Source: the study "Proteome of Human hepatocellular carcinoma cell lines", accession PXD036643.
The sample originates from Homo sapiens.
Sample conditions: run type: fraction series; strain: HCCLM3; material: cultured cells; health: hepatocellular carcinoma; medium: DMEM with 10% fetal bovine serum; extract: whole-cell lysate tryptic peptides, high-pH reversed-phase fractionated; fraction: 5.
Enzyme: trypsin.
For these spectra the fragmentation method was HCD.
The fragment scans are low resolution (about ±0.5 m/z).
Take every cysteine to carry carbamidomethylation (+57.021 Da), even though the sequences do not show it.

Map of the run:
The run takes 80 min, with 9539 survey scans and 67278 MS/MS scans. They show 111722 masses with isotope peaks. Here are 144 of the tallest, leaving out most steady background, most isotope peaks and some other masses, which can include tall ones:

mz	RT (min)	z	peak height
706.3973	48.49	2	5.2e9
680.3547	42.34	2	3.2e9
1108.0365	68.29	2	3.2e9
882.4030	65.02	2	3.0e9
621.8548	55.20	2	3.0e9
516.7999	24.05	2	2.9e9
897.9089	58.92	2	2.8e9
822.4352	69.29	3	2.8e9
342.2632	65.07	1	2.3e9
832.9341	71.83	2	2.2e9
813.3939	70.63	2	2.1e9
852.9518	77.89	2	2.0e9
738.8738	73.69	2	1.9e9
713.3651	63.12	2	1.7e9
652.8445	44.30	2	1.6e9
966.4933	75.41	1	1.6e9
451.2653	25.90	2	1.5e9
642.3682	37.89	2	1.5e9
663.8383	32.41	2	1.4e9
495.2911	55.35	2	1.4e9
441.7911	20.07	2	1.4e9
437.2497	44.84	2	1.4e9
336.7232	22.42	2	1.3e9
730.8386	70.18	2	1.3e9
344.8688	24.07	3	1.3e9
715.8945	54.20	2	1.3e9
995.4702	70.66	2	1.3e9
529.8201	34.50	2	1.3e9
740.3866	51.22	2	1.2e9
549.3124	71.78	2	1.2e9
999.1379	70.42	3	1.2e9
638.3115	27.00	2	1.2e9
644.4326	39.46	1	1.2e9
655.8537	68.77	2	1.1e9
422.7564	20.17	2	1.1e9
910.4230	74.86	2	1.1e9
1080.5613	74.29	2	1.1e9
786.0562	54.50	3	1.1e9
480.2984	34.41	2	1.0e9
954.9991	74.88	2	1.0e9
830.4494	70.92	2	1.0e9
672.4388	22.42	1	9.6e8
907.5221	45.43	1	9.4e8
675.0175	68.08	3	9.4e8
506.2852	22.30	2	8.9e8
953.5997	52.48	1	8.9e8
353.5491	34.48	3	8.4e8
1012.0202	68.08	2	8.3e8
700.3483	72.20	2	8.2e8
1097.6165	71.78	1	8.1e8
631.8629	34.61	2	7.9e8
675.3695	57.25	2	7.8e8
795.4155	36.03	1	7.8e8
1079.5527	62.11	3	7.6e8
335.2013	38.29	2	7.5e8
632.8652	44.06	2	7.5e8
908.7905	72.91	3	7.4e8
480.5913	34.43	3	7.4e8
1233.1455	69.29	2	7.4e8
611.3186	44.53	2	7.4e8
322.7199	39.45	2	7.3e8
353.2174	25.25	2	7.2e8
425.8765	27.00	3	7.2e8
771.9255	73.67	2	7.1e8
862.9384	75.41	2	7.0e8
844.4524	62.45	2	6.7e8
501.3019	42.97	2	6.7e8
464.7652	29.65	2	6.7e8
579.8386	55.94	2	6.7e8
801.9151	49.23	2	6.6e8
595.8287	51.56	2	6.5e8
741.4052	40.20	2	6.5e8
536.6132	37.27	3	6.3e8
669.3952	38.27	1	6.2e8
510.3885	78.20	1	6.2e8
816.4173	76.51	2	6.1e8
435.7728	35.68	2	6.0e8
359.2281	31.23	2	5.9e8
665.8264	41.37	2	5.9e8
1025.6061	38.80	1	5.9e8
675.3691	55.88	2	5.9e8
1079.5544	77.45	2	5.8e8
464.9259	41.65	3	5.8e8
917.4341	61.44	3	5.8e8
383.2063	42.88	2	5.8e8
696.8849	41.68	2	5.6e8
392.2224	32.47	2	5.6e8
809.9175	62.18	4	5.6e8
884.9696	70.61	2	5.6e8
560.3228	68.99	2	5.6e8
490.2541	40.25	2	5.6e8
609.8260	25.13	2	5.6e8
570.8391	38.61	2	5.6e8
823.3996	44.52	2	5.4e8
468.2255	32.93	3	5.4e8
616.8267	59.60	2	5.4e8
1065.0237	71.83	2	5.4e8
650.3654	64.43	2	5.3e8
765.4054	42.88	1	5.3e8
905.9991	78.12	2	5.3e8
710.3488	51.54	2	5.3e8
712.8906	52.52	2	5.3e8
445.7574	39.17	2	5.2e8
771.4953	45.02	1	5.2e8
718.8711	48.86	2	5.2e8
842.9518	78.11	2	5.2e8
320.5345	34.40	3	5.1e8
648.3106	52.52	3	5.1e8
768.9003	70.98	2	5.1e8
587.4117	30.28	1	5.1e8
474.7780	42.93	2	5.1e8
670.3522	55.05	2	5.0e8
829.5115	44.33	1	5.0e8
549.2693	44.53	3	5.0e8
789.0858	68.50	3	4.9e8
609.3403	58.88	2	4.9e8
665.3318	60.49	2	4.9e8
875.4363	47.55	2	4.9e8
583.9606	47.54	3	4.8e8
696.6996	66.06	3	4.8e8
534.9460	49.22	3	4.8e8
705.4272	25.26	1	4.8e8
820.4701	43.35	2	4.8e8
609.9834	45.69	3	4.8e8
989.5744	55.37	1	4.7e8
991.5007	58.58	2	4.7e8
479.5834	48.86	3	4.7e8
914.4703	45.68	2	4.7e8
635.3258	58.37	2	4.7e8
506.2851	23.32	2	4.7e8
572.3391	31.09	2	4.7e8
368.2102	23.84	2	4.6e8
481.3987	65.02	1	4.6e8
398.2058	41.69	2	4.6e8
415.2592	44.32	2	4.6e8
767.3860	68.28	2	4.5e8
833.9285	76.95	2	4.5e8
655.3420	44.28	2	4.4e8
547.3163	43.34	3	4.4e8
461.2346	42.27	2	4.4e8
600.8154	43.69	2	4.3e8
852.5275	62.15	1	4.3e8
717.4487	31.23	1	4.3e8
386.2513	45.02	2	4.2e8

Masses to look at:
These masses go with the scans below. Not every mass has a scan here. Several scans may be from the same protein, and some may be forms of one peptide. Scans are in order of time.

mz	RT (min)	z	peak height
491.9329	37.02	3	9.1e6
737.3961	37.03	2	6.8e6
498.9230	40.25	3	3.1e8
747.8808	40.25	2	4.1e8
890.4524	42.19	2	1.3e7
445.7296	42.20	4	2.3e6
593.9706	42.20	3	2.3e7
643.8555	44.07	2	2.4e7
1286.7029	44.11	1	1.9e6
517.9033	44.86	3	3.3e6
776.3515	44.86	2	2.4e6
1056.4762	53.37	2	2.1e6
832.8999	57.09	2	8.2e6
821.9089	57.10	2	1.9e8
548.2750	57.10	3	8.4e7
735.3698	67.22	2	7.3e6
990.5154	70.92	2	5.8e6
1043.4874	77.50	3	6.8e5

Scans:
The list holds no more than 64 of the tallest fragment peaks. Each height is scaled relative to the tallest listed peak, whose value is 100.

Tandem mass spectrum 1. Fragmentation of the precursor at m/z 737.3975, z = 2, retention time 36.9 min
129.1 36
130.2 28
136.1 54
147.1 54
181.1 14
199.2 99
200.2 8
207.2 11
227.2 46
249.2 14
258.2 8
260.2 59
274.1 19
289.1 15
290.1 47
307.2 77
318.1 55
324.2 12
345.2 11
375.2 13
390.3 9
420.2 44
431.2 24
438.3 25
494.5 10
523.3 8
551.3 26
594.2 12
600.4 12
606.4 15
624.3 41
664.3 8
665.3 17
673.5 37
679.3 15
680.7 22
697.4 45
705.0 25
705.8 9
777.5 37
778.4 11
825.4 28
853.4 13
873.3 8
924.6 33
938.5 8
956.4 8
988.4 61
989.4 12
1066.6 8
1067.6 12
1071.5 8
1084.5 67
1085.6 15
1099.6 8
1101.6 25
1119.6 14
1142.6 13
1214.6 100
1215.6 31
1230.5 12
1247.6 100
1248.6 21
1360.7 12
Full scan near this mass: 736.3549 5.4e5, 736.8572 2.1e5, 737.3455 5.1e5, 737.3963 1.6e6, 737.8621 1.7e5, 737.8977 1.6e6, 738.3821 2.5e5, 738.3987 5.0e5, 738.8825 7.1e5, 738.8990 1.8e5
Annotated peaks: 129.1 y(1)-H2O; 136.1 immonium Y; 147.1 y(1); 199.2 a(2); 227.2 b(2); 260.2 y(2); 375.2 y(3); 390.3 b(3); 600.4 y(5); 624.3 y(10)++; 664.3 b(11)++; 697.4 y(6); 777.5 b(6); 778.4 b(6) iso1; 853.4 y(7); 924.6 y(8); 1071.5 a(9); 1084.5 y(9); 1085.6 y(9) iso1; 1099.6 b(9); 1214.6 b(10); 1215.6 b(10) iso1; 1247.6 y(10); 1248.6 y(10) iso1; 1360.7 y(11)
Assignment: LLYCARPPQDLK
Estimated probability: 99%
Source protein: Leucine-rich repeat-containing protein 47 (LRRC47, Q8N1G4)

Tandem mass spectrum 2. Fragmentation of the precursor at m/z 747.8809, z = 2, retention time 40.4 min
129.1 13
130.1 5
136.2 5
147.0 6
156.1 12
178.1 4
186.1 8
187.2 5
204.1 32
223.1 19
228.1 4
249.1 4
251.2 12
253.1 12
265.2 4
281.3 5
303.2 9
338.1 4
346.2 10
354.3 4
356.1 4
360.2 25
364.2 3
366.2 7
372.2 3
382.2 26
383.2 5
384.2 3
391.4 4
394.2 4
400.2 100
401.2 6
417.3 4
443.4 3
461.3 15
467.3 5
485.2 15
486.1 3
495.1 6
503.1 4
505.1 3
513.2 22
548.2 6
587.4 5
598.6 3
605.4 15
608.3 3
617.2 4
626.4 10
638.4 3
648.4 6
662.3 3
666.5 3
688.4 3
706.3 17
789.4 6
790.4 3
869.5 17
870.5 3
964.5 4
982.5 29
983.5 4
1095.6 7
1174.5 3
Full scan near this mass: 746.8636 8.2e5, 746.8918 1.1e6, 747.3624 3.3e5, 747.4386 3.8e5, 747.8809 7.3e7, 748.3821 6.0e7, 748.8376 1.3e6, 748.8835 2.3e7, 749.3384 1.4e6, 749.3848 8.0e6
Annotated peaks: 129.1 y(1)-H2O; 136.2 immonium Y; 147.0 y(1); 186.1 y(2)-H2O; 204.1 y(2); 303.2 y(3); 360.2 y(4); 372.2 a(3); 382.2 b(3)-H2O; 383.2 b(3)-H2O iso1; 400.2 b(3); 401.2 b(3) iso1; 443.4 y(5)-H2O; 461.3 y(5); 485.2 a(4); 513.2 b(4); 587.4 y(7)-H2O; 605.4 y(7); 608.3 b(5)-H2O; 626.4 b(5); 688.4 y(8)-H2O; 706.3 y(8); 789.4 b(6); 790.4 b(6) iso1; 869.5 y(9); 870.5 y(9) iso1; 964.5 y(10)-H2O; 982.5 y(10); 983.5 y(10) iso1; 1095.6 y(11); 1174.5 b(11)-H2O
Assignment: FDHILYTGSTGVGK
Estimated probability: 99%
Source protein: Aldehyde dehydrogenase, dimeric NADP-preferring (ALDH3A1, P30838)

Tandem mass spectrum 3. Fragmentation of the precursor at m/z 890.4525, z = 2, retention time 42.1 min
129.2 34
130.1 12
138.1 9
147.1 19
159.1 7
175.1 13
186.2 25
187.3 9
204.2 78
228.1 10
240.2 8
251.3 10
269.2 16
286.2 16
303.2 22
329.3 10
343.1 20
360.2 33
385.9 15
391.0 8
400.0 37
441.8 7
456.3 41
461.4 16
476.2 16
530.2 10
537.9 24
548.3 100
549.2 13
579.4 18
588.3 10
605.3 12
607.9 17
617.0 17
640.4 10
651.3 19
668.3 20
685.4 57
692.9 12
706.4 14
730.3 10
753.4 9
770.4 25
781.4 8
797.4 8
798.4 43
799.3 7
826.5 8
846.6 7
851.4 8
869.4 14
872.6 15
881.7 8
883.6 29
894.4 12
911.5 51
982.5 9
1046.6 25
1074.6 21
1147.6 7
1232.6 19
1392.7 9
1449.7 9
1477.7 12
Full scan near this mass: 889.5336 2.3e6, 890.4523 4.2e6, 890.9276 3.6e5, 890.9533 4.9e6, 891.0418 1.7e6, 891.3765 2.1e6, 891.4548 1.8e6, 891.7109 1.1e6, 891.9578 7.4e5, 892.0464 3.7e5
Against scan 2, the neutral mass is about 285.14 Da heavier. Recurring here: that scan's y(2), y(3), y(4), y(5), y(7), y(8), y(9) and y(10). Shifted by that mass: that scan's b(3) to 685.4 (b(5) here), b(4) to 798.4 (b(6) here), b(5) to 911.5 (b(7) here), b(6) to 1074.6 (b(8) here).
Annotated peaks: 129.2 y(1)-H2O; 147.1 y(1); 186.2 y(2)-H2O; 204.2 y(2); 269.2 b(2)-NH3; 286.2 b(2); 303.2 y(3); 360.2 y(4); 461.4 y(5); 530.2 b(4)-H2O; 537.9 b(8)++; 548.3 y(6) or b(4); 588.3 y(7)-NH3 or b(9)++; 605.3 y(7); 607.9 y(12)-H2O++ or b(10)-H2O++; 617.0 y(12)++ or b(10)++; 668.3 b(5)-NH3; 685.4 b(5); 706.4 y(8); 770.4 a(6); 781.4 b(6)-NH3; 798.4 b(6); 799.3 b(6) iso1; 869.4 y(9); 881.7 p-H2O++; 883.6 a(7); 894.4 b(7)-NH3; 911.5 b(7); 982.5 y(10); 1046.6 a(8); 1074.6 b(8); 1147.6 a(9); 1232.6 b(10) or y(12); 1392.7 a(12); 1477.7 b(13)
Assignment: ERFDHILYTGSTGVGK
Estimated probability: 99%
Source protein: Aldehyde dehydrogenase, dimeric NADP-preferring (ALDH3A1, P30838)

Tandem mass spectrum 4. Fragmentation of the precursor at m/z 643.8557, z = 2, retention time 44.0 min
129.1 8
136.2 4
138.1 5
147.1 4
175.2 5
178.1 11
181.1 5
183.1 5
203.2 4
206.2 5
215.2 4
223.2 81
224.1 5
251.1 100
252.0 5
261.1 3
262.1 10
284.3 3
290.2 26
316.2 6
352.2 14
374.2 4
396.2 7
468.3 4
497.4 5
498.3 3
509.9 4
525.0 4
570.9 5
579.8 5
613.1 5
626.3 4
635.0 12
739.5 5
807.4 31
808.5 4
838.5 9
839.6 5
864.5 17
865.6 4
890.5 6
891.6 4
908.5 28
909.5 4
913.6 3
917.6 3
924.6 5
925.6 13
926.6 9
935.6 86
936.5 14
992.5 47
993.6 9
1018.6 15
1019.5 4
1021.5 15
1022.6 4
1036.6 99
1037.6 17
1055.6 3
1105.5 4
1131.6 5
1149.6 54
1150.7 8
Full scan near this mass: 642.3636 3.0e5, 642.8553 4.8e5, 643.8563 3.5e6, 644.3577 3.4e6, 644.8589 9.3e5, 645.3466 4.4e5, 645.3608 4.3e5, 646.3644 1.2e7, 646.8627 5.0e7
Annotated peaks: 129.1 y(1)-H2O; 147.1 y(1); 223.2 a(2); 251.1 b(2); 261.1 y(3); 352.2 b(3); 374.2 y(4); 468.3 y(9)++; 635.0 p-H2O++; 739.5 y(7); 838.5 y(8); 839.6 y(8) iso1; 913.6 b(8); 917.6 y(9)-H2O; 935.6 y(9); 936.5 y(9) iso1; 1018.6 y(10)-H2O; 1036.6 y(10); 1037.6 y(10) iso1; 1055.6 a(10); 1131.6 y(11)-H2O; 1149.6 y(11); 1150.7 y(11) iso1
Assignment: HLTPVTLELGGK + a sodium ion in place of a proton (+21.982 Da) (site open)
Estimated probability: 90%
Source protein: Aldehyde dehydrogenase, dimeric NADP-preferring (ALDH3A1, P30838) (or a close relative)

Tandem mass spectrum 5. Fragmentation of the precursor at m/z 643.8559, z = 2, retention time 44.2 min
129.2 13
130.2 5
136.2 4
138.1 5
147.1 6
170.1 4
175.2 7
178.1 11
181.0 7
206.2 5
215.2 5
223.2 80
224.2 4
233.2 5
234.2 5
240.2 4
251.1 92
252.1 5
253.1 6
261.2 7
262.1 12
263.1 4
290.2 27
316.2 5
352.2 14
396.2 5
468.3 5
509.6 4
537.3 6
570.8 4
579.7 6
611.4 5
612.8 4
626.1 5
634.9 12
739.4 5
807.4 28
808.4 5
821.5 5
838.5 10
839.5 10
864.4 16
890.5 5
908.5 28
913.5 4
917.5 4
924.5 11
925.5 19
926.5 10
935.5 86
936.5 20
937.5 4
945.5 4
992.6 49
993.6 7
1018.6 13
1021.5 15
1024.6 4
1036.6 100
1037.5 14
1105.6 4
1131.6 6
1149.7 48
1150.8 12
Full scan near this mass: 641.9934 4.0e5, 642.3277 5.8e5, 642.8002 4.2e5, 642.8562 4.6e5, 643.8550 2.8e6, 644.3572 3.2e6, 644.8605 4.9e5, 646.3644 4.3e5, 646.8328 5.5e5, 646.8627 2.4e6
Same precursor as scan 4 and at about the same time. Recurring here: scan 4's y(1), y(3), y(7), y(8), y(9), y(9)++, y(10) and y(11).
Annotated peaks: 129.2 y(1)-H2O; 147.1 y(1); 223.2 a(2); 233.2 b(2)-H2O; 251.1 b(2); 261.2 y(3); 352.2 b(3); 468.3 y(9)++; 634.9 p-H2O++; 739.4 y(7); 821.5 y(8)-NH3; 838.5 y(8); 913.5 b(8); 917.5 y(9)-H2O; 935.5 y(9); 936.5 y(9) iso1; 1018.6 y(10)-H2O; 1036.6 y(10); 1037.5 y(10) iso1; 1131.6 y(11)-H2O; 1149.7 y(11); 1150.8 y(11) iso1
Assignment: HLTPVTLELGGK with a sodium ion in place of a proton (+21.982 Da); the site is not settled
Estimated probability: 90%
Source protein: Aldehyde dehydrogenase, dimeric NADP-preferring (ALDH3A1, P30838) (or a close relative)

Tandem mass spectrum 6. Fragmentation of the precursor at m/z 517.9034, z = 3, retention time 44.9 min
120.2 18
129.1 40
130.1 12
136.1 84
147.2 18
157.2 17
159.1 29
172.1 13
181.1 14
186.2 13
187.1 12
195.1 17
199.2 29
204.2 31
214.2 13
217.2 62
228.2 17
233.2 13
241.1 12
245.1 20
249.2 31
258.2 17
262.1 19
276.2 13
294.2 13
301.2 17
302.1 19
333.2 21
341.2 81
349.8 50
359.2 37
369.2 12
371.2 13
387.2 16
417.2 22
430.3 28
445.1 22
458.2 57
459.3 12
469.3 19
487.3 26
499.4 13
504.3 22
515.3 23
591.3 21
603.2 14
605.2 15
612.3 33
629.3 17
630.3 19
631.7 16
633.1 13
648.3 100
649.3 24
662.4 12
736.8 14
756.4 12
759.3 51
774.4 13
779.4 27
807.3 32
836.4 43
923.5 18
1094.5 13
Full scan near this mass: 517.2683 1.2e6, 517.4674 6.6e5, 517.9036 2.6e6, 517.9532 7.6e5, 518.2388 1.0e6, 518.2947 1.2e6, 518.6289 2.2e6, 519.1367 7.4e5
Annotated peaks: 120.2 immonium F; 129.1 y(1)-H2O; 136.1 immonium Y; 147.2 y(1); 204.2 y(2); 217.2 a(2); 245.1 b(2); 302.1 b(3); 341.2 y(3); 349.8 b(8)-H2O++; 359.2 b(4); 387.2 b(9)++; 430.3 a(5); 458.2 b(5); 459.3 b(5) iso1; 487.3 y(4)-NH3 or a(6); 504.3 y(4); 515.3 b(6); 591.3 y(5); 629.3 b(7); 630.3 y(6)-H2O; 648.3 y(6); 649.3 y(6) iso1; 779.4 y(7); 836.4 y(8); 923.5 y(9); 1094.5 y(11)
Assignment: PFGGVGNSGMGSYHGK
Estimated probability: 99%
Source protein: Aldehyde dehydrogenase, dimeric NADP-preferring (ALDH3A1, P30838)

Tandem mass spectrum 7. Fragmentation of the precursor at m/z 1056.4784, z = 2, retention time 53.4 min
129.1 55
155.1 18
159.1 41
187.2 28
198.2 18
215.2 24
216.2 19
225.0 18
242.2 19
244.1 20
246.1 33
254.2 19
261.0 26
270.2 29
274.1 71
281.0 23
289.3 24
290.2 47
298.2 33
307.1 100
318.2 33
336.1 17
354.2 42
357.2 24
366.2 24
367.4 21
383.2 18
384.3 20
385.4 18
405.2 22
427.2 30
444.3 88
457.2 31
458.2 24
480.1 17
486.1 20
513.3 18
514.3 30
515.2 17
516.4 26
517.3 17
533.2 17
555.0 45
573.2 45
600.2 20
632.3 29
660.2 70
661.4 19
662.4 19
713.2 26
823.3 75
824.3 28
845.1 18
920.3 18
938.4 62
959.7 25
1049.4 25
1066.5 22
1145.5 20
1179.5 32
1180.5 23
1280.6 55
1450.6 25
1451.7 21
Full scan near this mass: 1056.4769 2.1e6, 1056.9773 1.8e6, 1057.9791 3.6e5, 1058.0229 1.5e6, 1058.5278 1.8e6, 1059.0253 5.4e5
Annotated peaks: 129.1 y(1)-H2O; 159.1 immonium W; 198.2 b(2)-H2O; 216.2 b(2); 307.1 y(2); 384.3 b(3)-H2O; 427.2 y(3)-NH3; 444.3 y(3); 533.2 b(4); 573.2 y(4); 660.2 y(5); 661.4 y(5) iso1; 662.4 b(5); 823.3 y(6); 824.3 y(6) iso1; 920.3 y(7)-H2O; 938.4 y(7); 1049.4 y(8)-NH3; 1066.5 y(8); 1179.5 y(9); 1180.5 y(9) iso1; 1280.6 y(10); 1450.6 y(12); 1451.7 y(12) iso1
Assignment: KSWMEGLTLQDYSEHCK
Estimated probability: 99%
Source protein: 26S proteasome non-ATPase regulatory subunit 14 (PSMD14, O00487)

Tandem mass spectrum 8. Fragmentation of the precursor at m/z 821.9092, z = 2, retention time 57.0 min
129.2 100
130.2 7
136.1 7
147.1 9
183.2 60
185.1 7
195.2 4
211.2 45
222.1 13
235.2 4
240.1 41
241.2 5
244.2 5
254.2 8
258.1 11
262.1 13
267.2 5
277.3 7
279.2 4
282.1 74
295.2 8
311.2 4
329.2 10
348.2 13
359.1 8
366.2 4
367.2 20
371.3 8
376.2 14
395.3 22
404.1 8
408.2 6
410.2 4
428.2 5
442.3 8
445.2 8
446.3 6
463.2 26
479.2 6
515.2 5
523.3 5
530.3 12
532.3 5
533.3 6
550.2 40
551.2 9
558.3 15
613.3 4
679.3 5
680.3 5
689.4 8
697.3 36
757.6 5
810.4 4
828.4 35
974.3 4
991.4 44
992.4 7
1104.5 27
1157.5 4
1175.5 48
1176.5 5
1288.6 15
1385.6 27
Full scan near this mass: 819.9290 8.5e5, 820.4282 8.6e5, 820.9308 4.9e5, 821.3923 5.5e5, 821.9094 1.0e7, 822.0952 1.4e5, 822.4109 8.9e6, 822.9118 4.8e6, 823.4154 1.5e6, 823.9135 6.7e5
Annotated peaks: 129.2 y(1)-H2O; 136.1 immonium Y; 147.1 y(1); 240.1 b(2)-H2O; 244.2 y(2)-H2O; 258.1 b(2); 262.1 y(2); 359.1 y(3)-NH3; 376.2 y(3); 408.2 b(7)++; 445.2 y(4)-H2O; 463.2 y(4); 532.3 y(5)-H2O; 533.3 y(5)-NH3; 550.2 y(5); 551.2 y(5) iso1; 679.3 y(6)-H2O; 680.3 y(6)-NH3; 697.3 y(6); 757.6 y(13)++; 810.4 y(7)-H2O; 828.4 y(7); 974.3 y(8)-NH3; 991.4 y(8); 992.4 y(8) iso1; 1104.5 y(9); 1157.5 y(10)-H2O; 1175.5 y(10); 1176.5 y(10) iso1; 1288.6 y(11); 1385.6 y(12)
Assignment: EKPLALYMFSSNDK
Estimated probability: 98%
Source protein: Aldehyde dehydrogenase, dimeric NADP-preferring (ALDH3A1, P30838)

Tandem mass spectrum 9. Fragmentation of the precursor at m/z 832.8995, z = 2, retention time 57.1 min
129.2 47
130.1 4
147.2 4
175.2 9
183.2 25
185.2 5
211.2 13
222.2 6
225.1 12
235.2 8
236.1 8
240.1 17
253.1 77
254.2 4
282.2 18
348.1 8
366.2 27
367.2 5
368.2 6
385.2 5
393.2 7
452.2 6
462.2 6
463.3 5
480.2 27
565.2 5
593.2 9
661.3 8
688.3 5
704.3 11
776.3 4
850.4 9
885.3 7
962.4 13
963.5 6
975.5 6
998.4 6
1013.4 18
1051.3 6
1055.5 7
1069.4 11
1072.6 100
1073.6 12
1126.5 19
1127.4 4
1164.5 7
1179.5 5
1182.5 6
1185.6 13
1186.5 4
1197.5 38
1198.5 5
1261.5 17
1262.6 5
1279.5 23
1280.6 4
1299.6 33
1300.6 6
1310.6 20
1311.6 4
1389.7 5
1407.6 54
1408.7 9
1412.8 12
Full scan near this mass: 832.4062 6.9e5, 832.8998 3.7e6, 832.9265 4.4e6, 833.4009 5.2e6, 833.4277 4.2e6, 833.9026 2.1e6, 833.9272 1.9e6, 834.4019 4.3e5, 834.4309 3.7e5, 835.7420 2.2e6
Relative to scan 8, the neutral mass is about 21.98 Da heavier. Recurring here: scan 8's y(1). Moved by the same mass: scan 8's y(7) to 850.4, y(8) to 1013.4, y(9) to 1126.5, y(10) to 1197.5, y(11) to 1310.6.
Annotated peaks: 129.2 y(1)-H2O; 147.2 y(1); 240.1 b(2)-H2O; 704.3 y(12)++; 850.4 y(7); 1013.4 y(8); 1126.5 y(9); 1127.4 y(9) iso1; 1179.5 y(10)-H2O; 1197.5 y(10); 1198.5 y(10) iso1; 1310.6 y(11); 1311.6 y(11) iso1; 1389.7 y(12)-H2O; 1407.6 y(12); 1408.7 y(12) iso1
Assignment: EKPLALYMFSSNDK with a sodium ion in place of a proton (+21.982 Da); the site is not settled
Estimated probability: 85%
Source protein: Aldehyde dehydrogenase, dimeric NADP-preferring (ALDH3A1, P30838)

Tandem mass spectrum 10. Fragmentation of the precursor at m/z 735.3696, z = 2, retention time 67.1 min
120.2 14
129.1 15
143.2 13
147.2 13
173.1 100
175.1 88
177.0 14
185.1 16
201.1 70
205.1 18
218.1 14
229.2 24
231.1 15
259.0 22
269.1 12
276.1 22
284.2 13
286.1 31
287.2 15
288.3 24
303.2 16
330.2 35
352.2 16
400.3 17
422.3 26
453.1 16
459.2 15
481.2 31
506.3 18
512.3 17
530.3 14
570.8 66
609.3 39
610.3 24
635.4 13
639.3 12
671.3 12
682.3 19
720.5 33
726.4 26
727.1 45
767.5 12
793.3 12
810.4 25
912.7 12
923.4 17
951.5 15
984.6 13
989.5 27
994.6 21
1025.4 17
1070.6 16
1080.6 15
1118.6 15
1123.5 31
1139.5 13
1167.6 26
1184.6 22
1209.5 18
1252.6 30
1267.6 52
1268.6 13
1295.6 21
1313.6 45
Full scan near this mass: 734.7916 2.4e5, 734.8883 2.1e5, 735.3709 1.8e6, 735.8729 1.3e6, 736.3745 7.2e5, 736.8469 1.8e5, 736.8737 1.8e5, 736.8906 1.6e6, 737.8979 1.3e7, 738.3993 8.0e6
Annotated peaks: 120.2 immonium F; 173.1 a(2); 175.1 y(1); 201.1 b(2); 286.1 y(2)-NH3; 303.2 y(2); 352.2 b(3); 400.3 y(3)-NH3; 453.1 a(4); 481.2 b(4); 512.3 y(4)-H2O; 530.3 y(4); 635.4 y(10)++; 726.4 p-H2O++; 793.3 b(7); 923.4 b(8)-NH3; 989.5 y(8); 1118.6 y(9); 1139.5 a(10); 1167.6 b(10); 1252.6 y(10)-NH3; 1295.6 b(11)
Assignment: SLEEAIQFINQR plus a sodium ion in place of a proton (+21.982 Da), site not determined
Estimated probability: 90%
Source protein: Aldehyde dehydrogenase, dimeric NADP-preferring (ALDH3A1, P30838)

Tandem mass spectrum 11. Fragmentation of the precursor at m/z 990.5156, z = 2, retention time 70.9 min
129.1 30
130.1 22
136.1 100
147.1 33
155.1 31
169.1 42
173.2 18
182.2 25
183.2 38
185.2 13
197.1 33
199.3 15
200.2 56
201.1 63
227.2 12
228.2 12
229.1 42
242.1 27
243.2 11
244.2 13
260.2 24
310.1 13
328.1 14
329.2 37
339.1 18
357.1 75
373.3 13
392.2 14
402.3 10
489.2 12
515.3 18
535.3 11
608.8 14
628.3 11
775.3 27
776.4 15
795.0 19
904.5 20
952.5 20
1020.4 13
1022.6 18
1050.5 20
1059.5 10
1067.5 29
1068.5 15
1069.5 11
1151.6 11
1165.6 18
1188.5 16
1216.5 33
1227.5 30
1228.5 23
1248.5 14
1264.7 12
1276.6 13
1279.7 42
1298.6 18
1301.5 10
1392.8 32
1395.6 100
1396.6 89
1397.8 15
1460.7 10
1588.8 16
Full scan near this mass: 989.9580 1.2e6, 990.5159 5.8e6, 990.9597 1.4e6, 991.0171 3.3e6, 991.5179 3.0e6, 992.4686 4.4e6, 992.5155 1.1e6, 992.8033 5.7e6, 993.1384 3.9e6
Annotated peaks: 129.1 y(1)-H2O; 136.1 immonium Y; 147.1 y(1); 201.1 a(2); 229.1 b(2); 242.1 y(2)-H2O; 260.2 y(2); 373.3 y(3); 392.2 b(3); 489.2 b(4); 795.0 y(15)++; 952.5 y(8); 1165.6 y(11); 1276.6 b(12); 1279.7 y(12); 1392.8 y(13); 1460.7 b(14)-H2O; 1588.8 y(15)
Assignment: DLYPVINGGVPETTELLK plus a sodium ion in place of a proton (+21.982 Da), site not determined
Estimated probability: 90%
Source protein: Aldehyde dehydrogenase, dimeric NADP-preferring (ALDH3A1, P30838)

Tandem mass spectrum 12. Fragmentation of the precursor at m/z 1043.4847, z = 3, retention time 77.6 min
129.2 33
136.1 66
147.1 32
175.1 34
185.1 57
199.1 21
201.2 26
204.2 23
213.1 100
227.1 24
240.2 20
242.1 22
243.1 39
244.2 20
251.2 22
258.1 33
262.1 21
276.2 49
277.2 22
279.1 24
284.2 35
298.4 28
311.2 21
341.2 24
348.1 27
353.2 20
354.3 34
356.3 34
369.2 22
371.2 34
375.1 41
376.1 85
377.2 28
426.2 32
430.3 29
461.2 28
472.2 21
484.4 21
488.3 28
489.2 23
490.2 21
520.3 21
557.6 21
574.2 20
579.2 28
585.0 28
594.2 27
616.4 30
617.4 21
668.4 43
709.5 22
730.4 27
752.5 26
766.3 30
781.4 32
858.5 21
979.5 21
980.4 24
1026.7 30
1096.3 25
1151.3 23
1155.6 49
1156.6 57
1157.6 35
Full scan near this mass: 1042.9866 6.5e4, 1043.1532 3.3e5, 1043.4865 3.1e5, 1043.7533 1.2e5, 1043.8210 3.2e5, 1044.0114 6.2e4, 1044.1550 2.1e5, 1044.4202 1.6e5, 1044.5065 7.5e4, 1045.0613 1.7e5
Annotated peaks: 129.2 y(1)-H2O; 136.1 immonium Y; 147.1 y(1); 251.2 a(2); 276.2 y(2); 279.1 b(2); 375.1 y(3); 376.1 b(3)-NH3; 377.2 b(3)-NH3 iso1; 488.3 y(4); 616.4 y(5); 730.4 y(6); 766.3 b(7); 858.5 y(7); 1026.7 b(18)-H2O++; 1096.3 b(10); 1155.6 y(10)
Assignment: FMNSGQTCVAPDYILCDPSIQNQIVEK with an M+1 precursor
Estimated probability: 85%
Source protein: Aldehyde dehydrogenase, dimeric NADP-preferring (ALDH3A1, P30838)

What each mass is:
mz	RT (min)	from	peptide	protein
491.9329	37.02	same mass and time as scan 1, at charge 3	LLYCARPPQDLK	LRRC47
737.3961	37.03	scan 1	LLYCARPPQDLK	LRRC47
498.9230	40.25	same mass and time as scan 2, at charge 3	FDHILYTGSTGVGK	ALDH3A1
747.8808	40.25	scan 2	FDHILYTGSTGVGK	ALDH3A1
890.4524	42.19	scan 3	ERFDHILYTGSTGVGK	ALDH3A1
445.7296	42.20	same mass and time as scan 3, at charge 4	ERFDHILYTGSTGVGK	ALDH3A1
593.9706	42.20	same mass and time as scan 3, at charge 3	ERFDHILYTGSTGVGK	ALDH3A1
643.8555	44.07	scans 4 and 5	HLTPVTLELGGK, carrying a sodium ion in place of a proton (+21.982 Da) at an undetermined site	ALDH3A1 (or a close relative)
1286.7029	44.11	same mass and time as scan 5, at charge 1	HLTPVTLELGGK + a sodium ion in place of a proton (+21.982 Da) (site open)	ALDH3A1 (or a close relative)
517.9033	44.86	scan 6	PFGGVGNSGMGSYHGK	ALDH3A1
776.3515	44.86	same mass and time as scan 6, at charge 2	PFGGVGNSGMGSYHGK	ALDH3A1
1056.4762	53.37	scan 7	KSWMEGLTLQDYSEHCK	PSMD14
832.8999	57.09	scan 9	EKPLALYMFSSNDK, carrying a sodium ion in place of a proton (+21.982 Da) at an undetermined site	ALDH3A1
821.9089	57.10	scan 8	EKPLALYMFSSNDK	ALDH3A1
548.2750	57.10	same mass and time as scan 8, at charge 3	EKPLALYMFSSNDK	ALDH3A1
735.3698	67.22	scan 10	SLEEAIQFINQR, carrying a sodium ion in place of a proton (+21.982 Da) at an undetermined site	ALDH3A1
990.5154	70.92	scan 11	DLYPVINGGVPETTELLK + a sodium ion in place of a proton (+21.982 Da) (site open)	ALDH3A1
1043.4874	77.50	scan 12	FMNSGQTCVAPDYILCDPSIQNQIVEK with an M+1 precursor	ALDH3A1

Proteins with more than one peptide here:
- Scans 2, 3, 4, 5, 6, 8, 9, 10, 11 and 12: 8 peptides of Aldehyde dehydrogenase, dimeric NADP-preferring (ALDH3A1, P30838). These scans cover residues 161-194, 203-214, 237-263, 347-372 and 401-416 of its 453 residues. 1 of the peptides could also come from a close relative.